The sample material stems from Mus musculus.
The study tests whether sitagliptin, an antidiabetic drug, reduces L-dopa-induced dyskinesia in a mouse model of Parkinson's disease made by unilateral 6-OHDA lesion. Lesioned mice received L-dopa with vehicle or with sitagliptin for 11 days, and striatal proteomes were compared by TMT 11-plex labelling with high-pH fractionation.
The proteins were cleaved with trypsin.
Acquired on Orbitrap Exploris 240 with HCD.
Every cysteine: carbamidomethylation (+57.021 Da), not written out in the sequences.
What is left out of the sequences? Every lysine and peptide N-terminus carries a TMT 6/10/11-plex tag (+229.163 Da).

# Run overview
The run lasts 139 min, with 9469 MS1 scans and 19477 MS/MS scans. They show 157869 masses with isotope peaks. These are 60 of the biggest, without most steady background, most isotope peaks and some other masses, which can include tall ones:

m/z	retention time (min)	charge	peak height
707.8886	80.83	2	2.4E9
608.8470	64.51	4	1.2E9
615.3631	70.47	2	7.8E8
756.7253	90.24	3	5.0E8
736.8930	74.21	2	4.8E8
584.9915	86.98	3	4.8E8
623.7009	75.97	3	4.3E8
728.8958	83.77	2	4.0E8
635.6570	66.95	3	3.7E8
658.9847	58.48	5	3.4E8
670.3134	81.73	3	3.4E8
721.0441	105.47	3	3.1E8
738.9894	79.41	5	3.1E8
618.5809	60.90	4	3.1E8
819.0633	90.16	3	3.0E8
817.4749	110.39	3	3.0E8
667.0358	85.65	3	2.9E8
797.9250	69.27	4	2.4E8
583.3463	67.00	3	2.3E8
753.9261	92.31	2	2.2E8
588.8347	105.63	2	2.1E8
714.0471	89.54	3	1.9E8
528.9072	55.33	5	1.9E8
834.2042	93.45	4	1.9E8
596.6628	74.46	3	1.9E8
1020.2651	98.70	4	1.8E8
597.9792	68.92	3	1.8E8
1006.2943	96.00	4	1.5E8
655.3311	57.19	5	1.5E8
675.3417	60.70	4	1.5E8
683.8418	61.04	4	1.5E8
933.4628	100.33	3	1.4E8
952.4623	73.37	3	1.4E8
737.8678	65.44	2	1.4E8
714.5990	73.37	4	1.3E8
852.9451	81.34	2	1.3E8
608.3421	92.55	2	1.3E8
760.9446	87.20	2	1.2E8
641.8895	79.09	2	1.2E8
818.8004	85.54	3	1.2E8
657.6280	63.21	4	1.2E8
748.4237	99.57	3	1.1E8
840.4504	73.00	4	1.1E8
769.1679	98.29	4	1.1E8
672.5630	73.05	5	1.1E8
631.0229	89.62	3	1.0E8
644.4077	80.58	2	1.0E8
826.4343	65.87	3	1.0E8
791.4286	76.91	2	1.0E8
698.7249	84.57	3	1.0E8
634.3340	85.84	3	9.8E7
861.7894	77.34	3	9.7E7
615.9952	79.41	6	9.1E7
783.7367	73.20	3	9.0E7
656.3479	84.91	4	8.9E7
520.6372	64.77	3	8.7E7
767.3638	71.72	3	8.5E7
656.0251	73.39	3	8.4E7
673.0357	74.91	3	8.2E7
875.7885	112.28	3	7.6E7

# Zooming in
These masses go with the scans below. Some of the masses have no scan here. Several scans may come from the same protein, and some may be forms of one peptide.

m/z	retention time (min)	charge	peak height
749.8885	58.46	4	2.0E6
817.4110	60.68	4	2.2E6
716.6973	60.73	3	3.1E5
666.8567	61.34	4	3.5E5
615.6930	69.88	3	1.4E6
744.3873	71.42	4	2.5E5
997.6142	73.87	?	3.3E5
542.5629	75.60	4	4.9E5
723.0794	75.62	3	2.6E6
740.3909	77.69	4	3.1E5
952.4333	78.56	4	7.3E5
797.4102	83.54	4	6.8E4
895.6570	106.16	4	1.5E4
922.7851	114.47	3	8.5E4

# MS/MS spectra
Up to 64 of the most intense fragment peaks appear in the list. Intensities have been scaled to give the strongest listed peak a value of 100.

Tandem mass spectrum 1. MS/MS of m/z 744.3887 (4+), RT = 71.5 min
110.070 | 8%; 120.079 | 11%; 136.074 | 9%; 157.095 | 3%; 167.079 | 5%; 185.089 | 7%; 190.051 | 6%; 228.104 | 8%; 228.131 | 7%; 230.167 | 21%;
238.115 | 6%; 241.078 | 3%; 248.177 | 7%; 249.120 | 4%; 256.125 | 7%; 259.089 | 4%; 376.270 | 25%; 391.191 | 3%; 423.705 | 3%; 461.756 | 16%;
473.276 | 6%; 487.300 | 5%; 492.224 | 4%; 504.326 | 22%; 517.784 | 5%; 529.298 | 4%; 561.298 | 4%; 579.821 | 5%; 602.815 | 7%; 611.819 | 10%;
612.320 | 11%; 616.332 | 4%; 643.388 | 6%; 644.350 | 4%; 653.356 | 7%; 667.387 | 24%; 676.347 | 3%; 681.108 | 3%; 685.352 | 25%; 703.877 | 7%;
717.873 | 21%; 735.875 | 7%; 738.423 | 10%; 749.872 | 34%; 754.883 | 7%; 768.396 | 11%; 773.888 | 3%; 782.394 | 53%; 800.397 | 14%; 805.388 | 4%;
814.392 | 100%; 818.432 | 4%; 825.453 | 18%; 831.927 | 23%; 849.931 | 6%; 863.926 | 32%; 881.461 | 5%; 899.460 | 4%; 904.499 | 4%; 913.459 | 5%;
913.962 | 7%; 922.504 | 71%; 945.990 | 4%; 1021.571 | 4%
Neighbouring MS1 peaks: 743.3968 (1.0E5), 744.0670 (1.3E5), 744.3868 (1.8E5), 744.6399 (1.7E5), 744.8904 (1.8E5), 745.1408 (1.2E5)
Peak annotations:
| m/z | ion |
|---|---|
| 376.270 | y1 +K |
| 504.326 | y2 +Q |
| 667.387 | y3 +Y |
| 738.423 | y4 +A |
| 825.453 | y5 +S |
| 922.504 | y6 +P |
| 461.756 | y6²⁺ |
| 1021.571 | y7 +V |
| 492.224 | b2 +M(ox)D |
| 517.784 | b5²⁺ +KNA |
| 561.298 | b6²⁺ +S |
| 611.819 | b7²⁺ +T |
| 685.352 | b8²⁺ +F |
| 749.872 | b9²⁺ +E |
| 814.392 | b10²⁺ +E |
| 863.926 | b11²⁺ +V |
| 913.459 | b12²⁺ +V |
| 487.300 | y2-NH3 |
| 904.499 | y6-H2O |
| 616.332 | y9-NH3²⁺ |
| 602.815 | b7-H2O²⁺ |
| 676.347 | b8-H2O²⁺ |
| 805.388 | b10-H2O²⁺ |
| 157.095 | internal-PS-CO |
| 167.079 | internal-PS-H2O |
| 185.089 | internal-PS |
| 228.131 | internal-VQ |
| 238.115 | internal-PSA-H2O |
| 241.078 | internal-EE-H2O |
| 249.120 | internal-TF |
| 256.125 | internal-PSA |
| 259.089 | internal-EE |
| 120.079 | Imm-F |
| 136.074 | Imm-Y |
| 230.167 | cleaved tag |
| 612.320 | b7²⁺ 13C |
| 913.962 | b12²⁺ 13C |
Sequence: M(ox)DKNASTFEEVVQVPSAYQK (0.99)

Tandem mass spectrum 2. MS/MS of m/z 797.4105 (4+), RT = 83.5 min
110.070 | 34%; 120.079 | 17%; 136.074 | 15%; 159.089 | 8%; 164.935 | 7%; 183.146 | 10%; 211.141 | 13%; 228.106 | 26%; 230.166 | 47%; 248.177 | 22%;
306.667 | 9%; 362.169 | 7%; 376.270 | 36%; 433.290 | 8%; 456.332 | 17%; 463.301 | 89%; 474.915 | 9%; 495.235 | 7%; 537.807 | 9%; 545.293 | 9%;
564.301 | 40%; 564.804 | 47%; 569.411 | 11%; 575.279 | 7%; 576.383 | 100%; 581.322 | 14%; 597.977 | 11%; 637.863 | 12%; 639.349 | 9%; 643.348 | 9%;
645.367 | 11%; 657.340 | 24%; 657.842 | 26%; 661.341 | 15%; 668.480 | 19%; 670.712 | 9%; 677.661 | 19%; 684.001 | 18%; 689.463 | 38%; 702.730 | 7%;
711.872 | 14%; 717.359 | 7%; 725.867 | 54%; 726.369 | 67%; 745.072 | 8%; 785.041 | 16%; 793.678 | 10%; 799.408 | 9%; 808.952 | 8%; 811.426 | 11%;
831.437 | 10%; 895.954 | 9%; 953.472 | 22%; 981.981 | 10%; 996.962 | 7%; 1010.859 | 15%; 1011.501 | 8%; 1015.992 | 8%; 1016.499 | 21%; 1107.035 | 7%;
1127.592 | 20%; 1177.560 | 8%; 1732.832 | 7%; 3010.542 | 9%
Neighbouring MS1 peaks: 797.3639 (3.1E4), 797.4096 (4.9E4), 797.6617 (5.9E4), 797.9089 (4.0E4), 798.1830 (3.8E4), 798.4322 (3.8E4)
Peak annotations:
| m/z | ion |
|---|---|
| 376.270 | y1 +K |
| 463.301 | y2 +S |
| 576.383 | y3 +I |
| 689.463 | y4 +I |
| 1127.592 | b5 |
| 564.301 | b5²⁺ |
| 657.340 | b6²⁺ +W |
| 725.867 | b7²⁺ +H |
| 811.426 | y13-H2O²⁺ |
| 717.359 | b7-NH3²⁺ |
| 1015.992 | b13-H2O²⁺ |
| 183.146 | internal-PL-CO |
| 211.141 | internal-PL |
| 110.070 | Imm-H |
| 120.079 | Imm-F |
| 136.074 | Imm-Y |
| 159.089 | Imm-W |
| 230.166 | cleaved tag |
| 564.804 | b5²⁺ 13C |
| 657.842 | b6²⁺ 13C |
| 726.369 | b7²⁺ 13C |
Sequence: DYFKDWHPLEDGSYGTQIISK (0.90)

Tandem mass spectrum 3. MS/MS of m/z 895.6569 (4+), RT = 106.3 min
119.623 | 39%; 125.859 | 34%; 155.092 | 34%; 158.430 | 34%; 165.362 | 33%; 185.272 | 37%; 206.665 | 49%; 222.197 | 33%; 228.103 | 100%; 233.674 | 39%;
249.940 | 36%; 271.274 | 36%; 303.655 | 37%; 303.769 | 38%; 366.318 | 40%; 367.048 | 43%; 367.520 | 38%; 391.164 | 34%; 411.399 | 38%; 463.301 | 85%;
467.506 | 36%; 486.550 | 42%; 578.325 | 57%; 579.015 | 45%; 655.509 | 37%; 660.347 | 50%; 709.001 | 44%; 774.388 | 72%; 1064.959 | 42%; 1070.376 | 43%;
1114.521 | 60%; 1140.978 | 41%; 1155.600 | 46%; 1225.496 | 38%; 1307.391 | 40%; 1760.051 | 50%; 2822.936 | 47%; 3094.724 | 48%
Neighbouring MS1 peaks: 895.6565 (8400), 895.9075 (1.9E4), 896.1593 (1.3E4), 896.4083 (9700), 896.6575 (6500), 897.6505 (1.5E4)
Peak annotations:
| m/z | ion |
|---|---|
| 463.301 | y2 +SK |
| 578.325 | y3 +N(deam) |
| 660.347 | b4 |
| 774.388 | b5 +N |
| 1114.521 | b8 +PNE |
Sequence: GMLENPNEPVSDLSYFDCIESVM(ox)EN(deam)SK (0.35)

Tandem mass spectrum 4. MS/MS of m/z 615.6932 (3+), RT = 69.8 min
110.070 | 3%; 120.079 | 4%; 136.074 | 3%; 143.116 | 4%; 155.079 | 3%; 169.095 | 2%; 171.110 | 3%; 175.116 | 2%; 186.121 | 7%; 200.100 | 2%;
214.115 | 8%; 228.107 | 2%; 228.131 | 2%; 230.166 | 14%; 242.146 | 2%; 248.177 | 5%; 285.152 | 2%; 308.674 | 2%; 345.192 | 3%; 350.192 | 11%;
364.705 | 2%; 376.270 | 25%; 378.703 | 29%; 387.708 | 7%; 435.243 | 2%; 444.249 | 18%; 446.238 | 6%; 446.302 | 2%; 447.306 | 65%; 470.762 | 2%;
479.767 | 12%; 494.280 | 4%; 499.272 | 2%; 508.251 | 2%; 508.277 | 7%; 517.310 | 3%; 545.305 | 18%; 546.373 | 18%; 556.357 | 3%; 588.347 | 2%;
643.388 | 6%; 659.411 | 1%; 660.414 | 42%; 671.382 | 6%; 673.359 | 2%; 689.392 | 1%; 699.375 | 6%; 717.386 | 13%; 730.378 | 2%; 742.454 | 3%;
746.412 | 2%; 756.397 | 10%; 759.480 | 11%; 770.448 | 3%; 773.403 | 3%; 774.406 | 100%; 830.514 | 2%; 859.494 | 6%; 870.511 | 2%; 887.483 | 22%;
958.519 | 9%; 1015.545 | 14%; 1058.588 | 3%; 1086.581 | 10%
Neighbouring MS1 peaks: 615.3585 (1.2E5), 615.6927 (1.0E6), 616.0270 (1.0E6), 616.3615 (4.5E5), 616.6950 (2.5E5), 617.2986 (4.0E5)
Peak annotations:
| m/z | ion |
|---|---|
| 376.270 | y1 +K |
| 447.306 | y2 +A |
| 546.373 | y3 +V |
| 660.414 | y4 +N |
| 759.480 | y5 +V |
| 830.514 | y6 +A |
| 345.192 | b1 +D |
| 446.238 | b2 +T |
| 545.305 | b3 +V |
| 717.386 | b5 +AT |
| 774.406 | b6 +G |
| 887.483 | b7 +L |
| 958.519 | b8 +A |
| 1015.545 | b9 +G |
| 1086.581 | b10 +A |
| 643.388 | y4-NH3 |
| 742.454 | y5-NH3 |
| 870.511 | y7-NH3 |
| 699.375 | b5-H2O |
| 756.397 | b6-H2O |
| 517.310 | a3 |
| 689.392 | a5 |
| 746.412 | a6 |
| 859.494 | a7 |
| 1058.588 | a10 |
| 143.116 | internal-VA-CO |
| 171.110 | internal-VA |
| 186.121 | internal-VN-CO |
| 200.100 | internal-AGA |
| 214.115 | internal-VN |
| 228.131 | internal-GAV |
| 242.146 | internal-GLA |
| 285.152 | internal-AVN |
| 230.166 | cleaved tag |
Sequence: DTVATGLAGAVNVAK (0.99)

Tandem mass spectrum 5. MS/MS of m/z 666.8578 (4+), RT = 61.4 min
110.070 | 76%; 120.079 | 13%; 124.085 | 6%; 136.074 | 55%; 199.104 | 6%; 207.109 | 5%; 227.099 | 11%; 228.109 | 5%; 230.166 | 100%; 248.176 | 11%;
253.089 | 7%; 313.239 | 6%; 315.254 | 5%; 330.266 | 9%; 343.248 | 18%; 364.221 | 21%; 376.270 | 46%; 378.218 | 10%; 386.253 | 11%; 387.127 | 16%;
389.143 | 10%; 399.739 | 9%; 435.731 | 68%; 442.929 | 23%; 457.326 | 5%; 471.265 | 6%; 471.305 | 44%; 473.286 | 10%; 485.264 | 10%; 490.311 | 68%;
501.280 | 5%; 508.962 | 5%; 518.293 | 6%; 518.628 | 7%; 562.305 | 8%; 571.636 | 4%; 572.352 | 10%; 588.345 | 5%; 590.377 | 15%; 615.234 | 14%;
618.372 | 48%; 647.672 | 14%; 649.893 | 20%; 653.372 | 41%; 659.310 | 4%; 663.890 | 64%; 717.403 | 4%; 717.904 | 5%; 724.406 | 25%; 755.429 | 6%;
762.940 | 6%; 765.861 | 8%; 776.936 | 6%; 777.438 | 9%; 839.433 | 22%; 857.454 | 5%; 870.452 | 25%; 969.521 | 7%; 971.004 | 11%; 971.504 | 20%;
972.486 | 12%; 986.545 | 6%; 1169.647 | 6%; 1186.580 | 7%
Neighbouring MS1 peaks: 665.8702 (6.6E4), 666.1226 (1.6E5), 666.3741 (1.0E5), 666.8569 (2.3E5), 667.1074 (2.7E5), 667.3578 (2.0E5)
Peak annotations:
| m/z | ion |
|---|---|
| 376.270 | y1 +K |
| 490.311 | y2 +N |
| 653.372 | y3 +Y |
| 724.406 | y4 +A |
| 839.433 | y5 +D |
| 343.248 | b1 +L |
| 471.305 | b2 +Q |
| 618.372 | b3 +F |
| 755.429 | b4 +H |
| 378.218 | b4²⁺ |
| 870.452 | b5 +N(deam) |
| 435.731 | b5²⁺ |
| 969.521 | b6 +V |
| 485.264 | b6²⁺ |
| 663.890 | b7²⁺ +K |
| 442.929 | b7³⁺ |
| 776.936 | b9²⁺ +PE |
| 518.293 | b9³⁺ |
| 571.636 | b10³⁺ +C |
| 971.004 | b12²⁺ +LD |
| 647.672 | b12³⁺ |
| 473.286 | y2-NH3 |
| 315.254 | a1 |
| 590.377 | a3 |
| 199.104 | internal-PE-CO |
| 227.099 | internal-PE |
| 253.089 | internal-HN(deam) |
| 387.127 | internal-PEC |
| 389.143 | internal-CLD |
| 457.326 | internal-VK |
| 572.352 | internal-N(deam)VK |
| 615.234 | internal-PECLD |
| 110.070 | Imm-H |
| 120.079 | Imm-F |
| 136.074 | Imm-Y |
| 230.166 | cleaved tag |
| 518.628 | b9³⁺ 13C |
| 777.438 | b9²⁺ 13C |
| 971.504 | b12²⁺ 13C |
Sequence: LQFHN(deam)VKPECLDAYNK (0.99)

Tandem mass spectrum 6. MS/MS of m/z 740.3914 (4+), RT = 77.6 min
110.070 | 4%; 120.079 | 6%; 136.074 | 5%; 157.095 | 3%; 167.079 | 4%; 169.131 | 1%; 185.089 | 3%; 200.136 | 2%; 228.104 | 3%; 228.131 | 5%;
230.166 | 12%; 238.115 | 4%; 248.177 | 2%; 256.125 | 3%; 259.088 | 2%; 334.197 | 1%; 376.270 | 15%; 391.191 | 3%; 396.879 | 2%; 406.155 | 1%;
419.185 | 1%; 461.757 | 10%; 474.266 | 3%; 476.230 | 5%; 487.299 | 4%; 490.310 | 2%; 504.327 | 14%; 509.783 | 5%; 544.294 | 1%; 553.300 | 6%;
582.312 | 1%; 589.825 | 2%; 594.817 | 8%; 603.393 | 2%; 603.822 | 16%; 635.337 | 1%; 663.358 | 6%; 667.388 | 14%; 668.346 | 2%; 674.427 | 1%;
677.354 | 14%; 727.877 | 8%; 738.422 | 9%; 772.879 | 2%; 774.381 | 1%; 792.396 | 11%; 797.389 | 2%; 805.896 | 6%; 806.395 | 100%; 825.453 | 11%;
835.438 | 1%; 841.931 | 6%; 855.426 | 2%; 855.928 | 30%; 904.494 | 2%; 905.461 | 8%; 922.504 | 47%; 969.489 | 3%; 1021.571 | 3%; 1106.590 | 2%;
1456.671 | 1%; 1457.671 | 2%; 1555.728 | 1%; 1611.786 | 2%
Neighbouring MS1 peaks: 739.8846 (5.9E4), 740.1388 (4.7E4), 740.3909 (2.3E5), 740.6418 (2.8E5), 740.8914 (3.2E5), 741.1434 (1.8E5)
Compared with scan 1, the neutral mass is about 15.99 Da lighter. Shared peaks include scan 1's y1, y2, y3, y4, y5, y6, y6²⁺ and y7. Shifted by that mass, divided by the ion's charge: scan 1's b2 to 476.230, b5²⁺ to 509.783, b6²⁺ to 553.300, b7²⁺ to 603.822, b8²⁺ to 677.354.
Peak annotations:
| m/z | ion |
|---|---|
| 376.270 | y1 +K |
| 504.327 | y2 +Q |
| 667.388 | y3 +Y |
| 334.197 | y3²⁺ |
| 738.422 | y4 +A |
| 825.453 | y5 +S |
| 922.504 | y6 +P |
| 461.757 | y6²⁺ |
| 1021.571 | y7 +V |
| 476.230 | b2 +MD |
| 474.266 | b4²⁺ +KN |
| 509.783 | b5²⁺ +A |
| 553.300 | b6²⁺ +S |
| 603.822 | b7²⁺ +T |
| 677.354 | b8²⁺ +F |
| 1611.786 | b10 +EE |
| 806.395 | b10²⁺ |
| 855.928 | b11²⁺ +V |
| 905.461 | b12²⁺ +V |
| 969.489 | b13²⁺ +Q |
| 487.299 | y2-NH3 |
| 904.494 | y6-H2O |
| 544.294 | b6-H2O²⁺ |
| 594.817 | b7-H2O²⁺ |
| 668.346 | b8-H2O²⁺ |
| 797.389 | b10-H2O²⁺ |
| 157.095 | internal-PS-CO |
| 167.079 | internal-PS-H2O |
| 185.089 | internal-PS |
| 200.136 | internal-VQ-CO |
| 228.131 | internal-VQ |
| 238.115 | internal-PSA-H2O |
| 256.125 | internal-PSA |
| 259.088 | internal-EE |
| 406.155 | internal-FEE |
| 419.185 | internal-PSAY |
| 120.079 | Imm-F |
| 136.074 | Imm-Y |
| 230.166 | cleaved tag |
Sequence: MDKNASTFEEVVQVPSAYQK (0.99)

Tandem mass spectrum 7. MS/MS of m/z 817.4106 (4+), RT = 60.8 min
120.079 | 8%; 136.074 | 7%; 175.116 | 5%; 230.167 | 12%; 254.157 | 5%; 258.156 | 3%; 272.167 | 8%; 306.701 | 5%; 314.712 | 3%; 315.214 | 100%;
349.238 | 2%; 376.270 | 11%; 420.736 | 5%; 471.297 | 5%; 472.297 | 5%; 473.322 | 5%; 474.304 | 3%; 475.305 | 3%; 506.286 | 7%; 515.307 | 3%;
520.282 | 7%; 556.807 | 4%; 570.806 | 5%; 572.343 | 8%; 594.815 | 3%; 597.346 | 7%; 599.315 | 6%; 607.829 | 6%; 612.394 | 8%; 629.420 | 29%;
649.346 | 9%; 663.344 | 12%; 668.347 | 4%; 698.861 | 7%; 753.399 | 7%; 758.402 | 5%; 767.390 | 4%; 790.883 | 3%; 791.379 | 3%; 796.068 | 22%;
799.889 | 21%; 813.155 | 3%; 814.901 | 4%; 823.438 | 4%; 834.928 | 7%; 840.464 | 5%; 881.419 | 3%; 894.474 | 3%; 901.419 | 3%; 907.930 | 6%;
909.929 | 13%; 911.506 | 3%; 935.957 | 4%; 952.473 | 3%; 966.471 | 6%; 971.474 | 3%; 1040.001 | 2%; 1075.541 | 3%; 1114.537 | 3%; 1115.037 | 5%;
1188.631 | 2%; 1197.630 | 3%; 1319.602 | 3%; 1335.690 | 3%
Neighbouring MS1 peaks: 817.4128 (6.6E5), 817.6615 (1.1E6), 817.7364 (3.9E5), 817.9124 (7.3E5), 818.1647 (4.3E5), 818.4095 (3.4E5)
Peak annotations:
| m/z | ion |
|---|---|
| 376.270 | y1 +K |
| 629.420 | y3 +PR |
| 315.214 | y3²⁺ |
| 1075.541 | y7 |
| 1188.631 | y8 +L |
| 594.815 | y8²⁺ |
| 1335.690 | y9 +F |
| 668.347 | y9²⁺ |
| 753.399 | y11²⁺ +GL |
| 834.928 | y12²⁺ +Y |
| 935.957 | y14²⁺ +SD |
| 971.474 | y15²⁺ +A |
| 1114.537 | y18²⁺ +TGQ |
| 515.307 | b2 +ER |
| 258.156 | b2²⁺ |
| 840.464 | b5 +VPE |
| 420.736 | b5²⁺ |
| 911.506 | b6 +A |
| 520.282 | b7²⁺ +Q |
| 570.806 | b8²⁺ +T |
| 1197.630 | b9 +G |
| 599.315 | b9²⁺ |
| 663.344 | b10²⁺ +Q |
| 698.861 | b11²⁺ +A |
| 799.889 | b13²⁺ +SD |
| 881.419 | b14²⁺ +Y |
| 909.929 | b15²⁺ +G |
| 966.471 | b16²⁺ +L |
| 1040.001 | b17²⁺ +F |
| 1319.602 | b22²⁺ |
| 612.394 | y3-NH3 |
| 306.701 | y3-NH3²⁺ |
| 597.346 | b3-NH3 |
| 823.438 | b5-NH3 |
| 894.474 | b6-NH3 |
| 790.883 | b13-H2O²⁺ |
| 791.379 | b13-NH3²⁺ |
| 901.419 | b15-NH3²⁺ |
| 813.155 | prec-NH3⁴⁺ |
| 254.157 | internal-PR |
| 120.079 | Imm-F |
| 136.074 | Imm-Y |
| 230.167 | cleaved tag |
| 1115.037 | y18²⁺ 13C |
Sequence: ERVPEAQTGQASDYGLFLSDEDPRK (0.99)

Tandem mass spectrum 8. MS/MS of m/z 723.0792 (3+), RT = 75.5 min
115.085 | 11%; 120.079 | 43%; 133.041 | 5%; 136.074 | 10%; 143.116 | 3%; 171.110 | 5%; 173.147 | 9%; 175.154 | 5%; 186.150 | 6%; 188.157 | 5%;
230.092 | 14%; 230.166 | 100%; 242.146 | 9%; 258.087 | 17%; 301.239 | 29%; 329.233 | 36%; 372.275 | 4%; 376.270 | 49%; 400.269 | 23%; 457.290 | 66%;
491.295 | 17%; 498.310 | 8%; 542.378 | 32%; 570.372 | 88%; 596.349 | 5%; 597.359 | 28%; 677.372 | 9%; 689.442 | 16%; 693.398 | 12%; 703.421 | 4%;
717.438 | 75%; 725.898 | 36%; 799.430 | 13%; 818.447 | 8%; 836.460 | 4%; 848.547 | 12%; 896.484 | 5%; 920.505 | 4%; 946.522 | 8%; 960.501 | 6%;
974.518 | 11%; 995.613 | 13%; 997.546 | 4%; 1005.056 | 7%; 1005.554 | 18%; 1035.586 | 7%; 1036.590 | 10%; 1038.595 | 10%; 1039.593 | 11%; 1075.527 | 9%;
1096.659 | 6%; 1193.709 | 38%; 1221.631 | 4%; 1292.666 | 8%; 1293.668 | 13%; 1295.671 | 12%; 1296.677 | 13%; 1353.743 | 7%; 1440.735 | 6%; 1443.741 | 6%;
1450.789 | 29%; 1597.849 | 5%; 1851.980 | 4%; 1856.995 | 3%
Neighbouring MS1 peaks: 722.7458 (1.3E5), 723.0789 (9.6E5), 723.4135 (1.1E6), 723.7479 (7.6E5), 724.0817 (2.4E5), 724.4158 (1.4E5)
Peak annotations:
| m/z | ion |
|---|---|
| 376.270 | y1 +K |
| 491.295 | y2 +D |
| 848.547 | y3 +K |
| 995.613 | y4 +F |
| 498.310 | y4²⁺ |
| 1096.659 | y5 +T |
| 1193.709 | y6 +P |
| 597.359 | y6²⁺ |
| 1353.743 | y7 +C |
| 677.372 | y7²⁺ |
| 1450.789 | y8 +P |
| 725.898 | y8²⁺ |
| 1597.849 | y9 +F |
| 799.430 | y9²⁺ |
| 329.233 | b1 +V |
| 400.269 | b2 +A |
| 457.290 | b3 +G |
| 570.372 | b4 +I |
| 717.438 | b5 +F |
| 974.518 | b7 +PC |
| 896.484 | b12²⁺ |
| 301.239 | a1 |
| 372.275 | a2 |
| 542.378 | a4 |
| 689.442 | a5 |
| 946.522 | a7 |
| 143.116 | internal-GI-CO |
| 171.110 | internal-GI |
| 230.092 | internal-PC-CO |
| 242.146 | internal-AGI |
| 258.087 | internal-PC |
| 703.421 | internal-PTFK |
| 818.447 | internal-PTFKD |
| 960.501 | internal-PCPTFK |
| 120.079 | Imm-F |
| 133.041 | Imm-C(cam) |
| 230.166 | cleaved tag |
Sequence: VAGIFPCPTFKDK (0.99)

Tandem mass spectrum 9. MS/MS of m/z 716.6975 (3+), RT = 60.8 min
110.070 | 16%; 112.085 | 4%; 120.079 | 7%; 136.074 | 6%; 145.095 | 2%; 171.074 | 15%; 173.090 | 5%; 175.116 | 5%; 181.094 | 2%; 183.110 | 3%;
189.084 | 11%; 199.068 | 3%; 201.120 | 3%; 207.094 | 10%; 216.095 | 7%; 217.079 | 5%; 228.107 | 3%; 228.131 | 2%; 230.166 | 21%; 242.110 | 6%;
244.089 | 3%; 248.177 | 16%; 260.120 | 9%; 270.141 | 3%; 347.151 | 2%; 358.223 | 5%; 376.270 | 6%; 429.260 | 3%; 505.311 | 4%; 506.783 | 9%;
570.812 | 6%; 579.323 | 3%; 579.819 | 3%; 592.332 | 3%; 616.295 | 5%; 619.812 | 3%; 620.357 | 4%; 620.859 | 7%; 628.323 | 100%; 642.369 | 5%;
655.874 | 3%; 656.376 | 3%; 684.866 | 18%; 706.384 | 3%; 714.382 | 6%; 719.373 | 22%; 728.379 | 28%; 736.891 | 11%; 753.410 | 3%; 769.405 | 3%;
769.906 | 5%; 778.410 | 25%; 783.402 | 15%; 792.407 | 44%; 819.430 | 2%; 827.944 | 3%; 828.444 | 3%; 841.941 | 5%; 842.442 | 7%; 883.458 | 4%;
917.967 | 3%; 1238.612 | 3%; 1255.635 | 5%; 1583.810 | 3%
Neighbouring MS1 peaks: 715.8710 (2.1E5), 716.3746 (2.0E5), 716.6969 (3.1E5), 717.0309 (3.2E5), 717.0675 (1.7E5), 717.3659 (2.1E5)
Peak annotations:
| m/z | ion |
|---|---|
| 207.094 | y2 +TS |
| 358.223 | b1 +Q |
| 429.260 | b2 +A |
| 506.783 | b7²⁺ |
| 570.812 | b8²⁺ +Q |
| 1255.635 | b9 +D |
| 628.323 | b9²⁺ |
| 684.866 | b10²⁺ +I |
| 728.379 | b11²⁺ +S |
| 1583.810 | b12 +Q |
| 792.407 | b12²⁺ |
| 841.941 | b13²⁺ +V |
| 189.084 | y2-H2O |
| 260.120 | y3-H2O |
| 347.151 | y4-H2O |
| 753.410 | b5-NH3 |
| 1238.612 | b9-NH3 |
| 619.812 | b9-NH3²⁺ |
| 719.373 | b11-H2O²⁺ |
| 783.402 | b12-H2O²⁺ |
| 883.458 | b14-H2O²⁺ |
| 145.095 | internal-AT-CO |
| 173.090 | internal-AT |
| 183.110 | internal-IS-H2O |
| 201.120 | internal-IS |
| 216.095 | internal-SQ |
| 228.131 | internal-QV |
| 244.089 | internal-QD |
| 112.085 | Imm-R-NH3 |
| 230.166 | cleaved tag |
| 842.442 | b13²⁺ 13C |
Sequence: QAGQRLEQDISQVTSATS (0.99)

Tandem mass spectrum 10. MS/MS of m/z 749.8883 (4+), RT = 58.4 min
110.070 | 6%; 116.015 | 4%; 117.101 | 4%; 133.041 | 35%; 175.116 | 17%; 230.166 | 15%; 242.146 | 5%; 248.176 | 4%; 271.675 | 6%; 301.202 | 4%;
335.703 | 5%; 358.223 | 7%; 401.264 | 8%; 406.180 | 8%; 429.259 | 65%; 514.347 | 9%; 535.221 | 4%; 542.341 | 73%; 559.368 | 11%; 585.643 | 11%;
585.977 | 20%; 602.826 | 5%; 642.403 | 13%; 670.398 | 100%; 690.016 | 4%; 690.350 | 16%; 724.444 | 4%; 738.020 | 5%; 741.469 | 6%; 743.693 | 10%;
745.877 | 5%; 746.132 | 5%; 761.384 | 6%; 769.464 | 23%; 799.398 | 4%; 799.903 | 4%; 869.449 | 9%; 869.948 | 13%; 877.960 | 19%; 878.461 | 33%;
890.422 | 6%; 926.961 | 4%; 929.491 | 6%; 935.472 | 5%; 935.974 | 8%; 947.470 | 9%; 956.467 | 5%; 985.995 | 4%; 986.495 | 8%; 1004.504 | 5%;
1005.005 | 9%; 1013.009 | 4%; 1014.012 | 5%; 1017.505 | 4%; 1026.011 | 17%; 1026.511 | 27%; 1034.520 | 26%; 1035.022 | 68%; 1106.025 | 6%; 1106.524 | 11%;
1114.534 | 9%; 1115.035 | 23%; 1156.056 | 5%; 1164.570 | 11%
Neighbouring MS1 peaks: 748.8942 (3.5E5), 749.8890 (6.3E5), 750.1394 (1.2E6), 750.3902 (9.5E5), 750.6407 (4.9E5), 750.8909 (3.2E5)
Peak annotations:
| m/z | ion |
|---|---|
| 175.116 | y1 +R |
| 406.180 | y3 +CA |
| 535.221 | y4 +E |
| 761.384 | y6 +LI |
| 890.422 | y7 +E |
| 877.960 | y12²⁺ |
| 585.643 | y12³⁺ |
| 935.472 | y13²⁺ +D |
| 985.995 | y14²⁺ +T |
| 1034.520 | y15²⁺ +P |
| 690.016 | y15³⁺ |
| 1114.534 | y16²⁺ +C |
| 301.202 | b1 +A |
| 358.223 | b2 +G |
| 429.259 | b3 +A |
| 542.341 | b4 +L |
| 670.398 | b5 +Q |
| 769.464 | b6 +V |
| 929.491 | b7 +C |
| 869.449 | y12-NH3²⁺ |
| 926.961 | y13-NH3²⁺ |
| 1026.011 | y15-NH3²⁺ |
| 1106.025 | y16-NH3²⁺ |
| 401.264 | a3 |
| 514.347 | a4 |
| 642.403 | a5 |
| 741.469 | a6 |
| 242.146 | internal-LQ |
| 133.041 | Imm-C(cam) |
| 230.166 | cleaved tag |
| 585.977 | y12³⁺ 13C |
| 869.948 | y12-NH3²⁺ 13C |
| 878.461 | y12²⁺ 13C |
| 935.974 | y13²⁺ 13C |
| 986.495 | y14²⁺ 13C |
| 1026.511 | y15-NH3²⁺ 13C |
| 1106.524 | y16-NH3²⁺ 13C |
| 1115.035 | y16²⁺ 13C |
Sequence: AGALQVCPTDSYTKRELIECAR (0.99)

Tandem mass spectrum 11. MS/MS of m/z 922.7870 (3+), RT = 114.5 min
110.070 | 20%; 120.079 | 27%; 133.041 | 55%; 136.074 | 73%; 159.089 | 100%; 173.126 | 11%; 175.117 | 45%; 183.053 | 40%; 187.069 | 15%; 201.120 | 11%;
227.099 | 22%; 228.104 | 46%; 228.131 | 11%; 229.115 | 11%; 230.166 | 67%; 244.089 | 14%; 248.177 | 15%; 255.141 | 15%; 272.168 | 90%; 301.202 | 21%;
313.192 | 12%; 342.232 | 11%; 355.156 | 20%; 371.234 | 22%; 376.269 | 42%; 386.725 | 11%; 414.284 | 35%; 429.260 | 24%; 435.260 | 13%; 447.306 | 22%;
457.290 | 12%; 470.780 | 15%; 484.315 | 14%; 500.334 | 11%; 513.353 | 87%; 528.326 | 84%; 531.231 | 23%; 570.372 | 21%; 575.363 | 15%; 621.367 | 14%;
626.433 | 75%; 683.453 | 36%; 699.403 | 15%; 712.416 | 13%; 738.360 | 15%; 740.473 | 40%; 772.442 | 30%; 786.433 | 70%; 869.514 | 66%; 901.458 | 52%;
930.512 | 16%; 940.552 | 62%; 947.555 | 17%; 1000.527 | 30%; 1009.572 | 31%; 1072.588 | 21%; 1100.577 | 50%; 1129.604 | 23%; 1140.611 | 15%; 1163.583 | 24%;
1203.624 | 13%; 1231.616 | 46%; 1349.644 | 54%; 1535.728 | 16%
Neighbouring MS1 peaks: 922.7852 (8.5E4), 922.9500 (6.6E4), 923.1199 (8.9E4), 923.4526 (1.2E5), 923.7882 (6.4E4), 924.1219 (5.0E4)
Peak annotations:
| m/z | ion |
|---|---|
| 175.117 | y1 +R |
| 272.168 | y2 +P |
| 371.234 | y3 +V |
| 484.315 | y4 +L |
| 699.403 | y6 +TN |
| 786.433 | y7 +S |
| 901.458 | y8 +D |
| 1000.527 | y9 +V |
| 1163.583 | y10 +Y |
| 1349.644 | y12 +GE |
| 1535.728 | y13 +W |
| 301.202 | b1 +A |
| 414.284 | b2 +L |
| 513.353 | b3 +V |
| 626.433 | b4 +I |
| 683.453 | b5 +G |
| 740.473 | b6 +G |
| 869.514 | b7 +E |
| 940.552 | b8 +A |
| 1100.577 | b9 +C |
| 1231.616 | b10 +M |
| 255.141 | y2-NH3 |
| 1072.588 | a9 |
| 1203.624 | a10 |
| 187.069 | internal-GE |
| 228.131 | internal-NL |
| 244.089 | internal-GGE |
| 133.041 | Imm-C(cam) |
| 136.074 | Imm-Y |
| 159.089 | Imm-W |
| 230.166 | cleaved tag |
Sequence: ALVIGGEACMWGEYVDSTNLVPR (0.99)

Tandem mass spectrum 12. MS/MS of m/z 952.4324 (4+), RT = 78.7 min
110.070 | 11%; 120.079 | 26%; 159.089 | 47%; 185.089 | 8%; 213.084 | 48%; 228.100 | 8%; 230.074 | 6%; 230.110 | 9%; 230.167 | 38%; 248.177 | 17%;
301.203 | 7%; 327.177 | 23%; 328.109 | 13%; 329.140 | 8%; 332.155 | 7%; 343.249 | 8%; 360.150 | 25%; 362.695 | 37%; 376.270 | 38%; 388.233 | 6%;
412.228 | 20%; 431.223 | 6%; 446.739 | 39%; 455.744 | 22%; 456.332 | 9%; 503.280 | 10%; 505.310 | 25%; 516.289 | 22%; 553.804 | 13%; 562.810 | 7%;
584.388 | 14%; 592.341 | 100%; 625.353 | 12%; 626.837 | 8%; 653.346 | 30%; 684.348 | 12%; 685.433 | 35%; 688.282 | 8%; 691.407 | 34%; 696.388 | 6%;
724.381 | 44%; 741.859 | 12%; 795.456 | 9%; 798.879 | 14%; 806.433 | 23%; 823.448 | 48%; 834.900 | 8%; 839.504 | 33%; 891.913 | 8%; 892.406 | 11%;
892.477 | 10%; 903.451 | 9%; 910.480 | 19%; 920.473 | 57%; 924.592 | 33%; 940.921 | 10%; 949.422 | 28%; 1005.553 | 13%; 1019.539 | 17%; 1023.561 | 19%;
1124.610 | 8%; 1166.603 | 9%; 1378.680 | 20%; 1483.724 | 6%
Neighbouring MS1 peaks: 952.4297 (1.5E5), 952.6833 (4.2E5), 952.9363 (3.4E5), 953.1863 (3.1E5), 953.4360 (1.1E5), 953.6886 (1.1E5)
Peak annotations:
| m/z | ion |
|---|---|
| 376.270 | y1 +K |
| 505.310 | y2 +E |
| 592.341 | y3 +S |
| 691.407 | y4 +V |
| 806.433 | y5 +D |
| 920.473 | y6 +N |
| 1019.539 | y7 +V |
| 1166.603 | y8 +F |
| 1378.680 | y10 +PD |
| 301.203 | b1 +A |
| 388.233 | b2 +S |
| 516.289 | b4 +AG |
| 653.346 | b5 +H |
| 327.177 | b5²⁺ |
| 724.381 | b6 +A |
| 362.695 | b6²⁺ |
| 823.448 | b7 +V |
| 412.228 | b7²⁺ |
| 910.480 | b8 +S |
| 455.744 | b8²⁺ |
| 1023.561 | b9 +I |
| 1124.610 | b10 +T |
| 562.810 | b10²⁺ |
| 626.837 | b11²⁺ +Q |
| 684.348 | b12²⁺ +D |
| 741.859 | b13²⁺ +D |
| 798.879 | b15²⁺ +GG |
| 891.913 | b17²⁺ +AD |
| 949.422 | b18²⁺ +D |
| 903.451 | y6-NH3 |
| 892.477 | b8-H2O |
| 446.739 | b8-H2O²⁺ |
| 1005.553 | b9-H2O |
| 503.280 | b9-H2O²⁺ |
| 553.804 | b10-H2O²⁺ |
| 625.353 | a5 |
| 696.388 | a6 |
| 795.456 | a7 |
| 185.089 | internal-DP-CO |
| 213.084 | internal-DP |
| 230.074 | internal-ND |
| 230.110 | internal-TQ |
| 328.109 | internal-DPD |
| 329.140 | internal-VND |
| 360.150 | internal-PDF |
| 688.282 | internal-PDFVND |
| 110.070 | Imm-H |
| 120.079 | Imm-F |
| 159.089 | Imm-W |
| 230.167 | cleaved tag |
Sequence: ASAGHAVSITQDDGGADDWETDPDFVNDVSEK (0.99)

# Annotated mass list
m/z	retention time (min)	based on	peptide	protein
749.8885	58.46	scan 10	AGALQVCPTDSYTKRELIECAR	Tln2
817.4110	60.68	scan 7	ERVPEAQTGQASDYGLFLSDEDPRK	Tln2
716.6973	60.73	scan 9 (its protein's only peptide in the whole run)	QAGQRLEQDISQVTSATS	UPF0449 protein C19orf25 homolog (Q9D7E4) (rests on one peptide)
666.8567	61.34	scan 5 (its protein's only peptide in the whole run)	LQFHN(deam)VKPECLDAYNK	Nipsnap2 (rests on one peptide)
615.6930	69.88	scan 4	DTVATGLAGAVNVAK	Plin4
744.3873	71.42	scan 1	M(ox)DKNASTFEEVVQVPSAYQK	Cttn
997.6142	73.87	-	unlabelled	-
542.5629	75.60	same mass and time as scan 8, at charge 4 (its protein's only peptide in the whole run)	VAGIFPCPTFKDK	Clptm1 (rests on one peptide)
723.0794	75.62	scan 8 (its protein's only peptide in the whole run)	VAGIFPCPTFKDK	Clptm1 (rests on one peptide)
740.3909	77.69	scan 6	MDKNASTFEEVVQVPSAYQK	Cttn
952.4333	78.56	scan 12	ASAGHAVSITQDDGGADDWETDPDFVNDVSEK	Cttn
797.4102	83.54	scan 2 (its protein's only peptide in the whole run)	DYFKDWHPLEDGSYGTQIISK	Tfip11 (rests on one peptide)
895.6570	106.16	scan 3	GMLENPNEPVSDLSYFDCIESVM(ox)EN(deam)SK (only a guess)	Tln2, if the peptide is right
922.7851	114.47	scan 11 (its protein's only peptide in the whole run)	ALVIGGEACMWGEYVDSTNLVPR	Hexa (rests on one peptide)

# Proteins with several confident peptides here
- Scans 1, 6 and 12: 2 peptides of Src substrate cortactin (Cttn, Q60598). These scans cover residues 4-35 and 317-336 of its 546 residues.
- Scans 7 and 10: 2 peptides of Talin-2 (Tln2, Q71LX4). These scans cover residues 36-60 and 1846-1867 of its 2375 residues. Scan 3 may belong here too.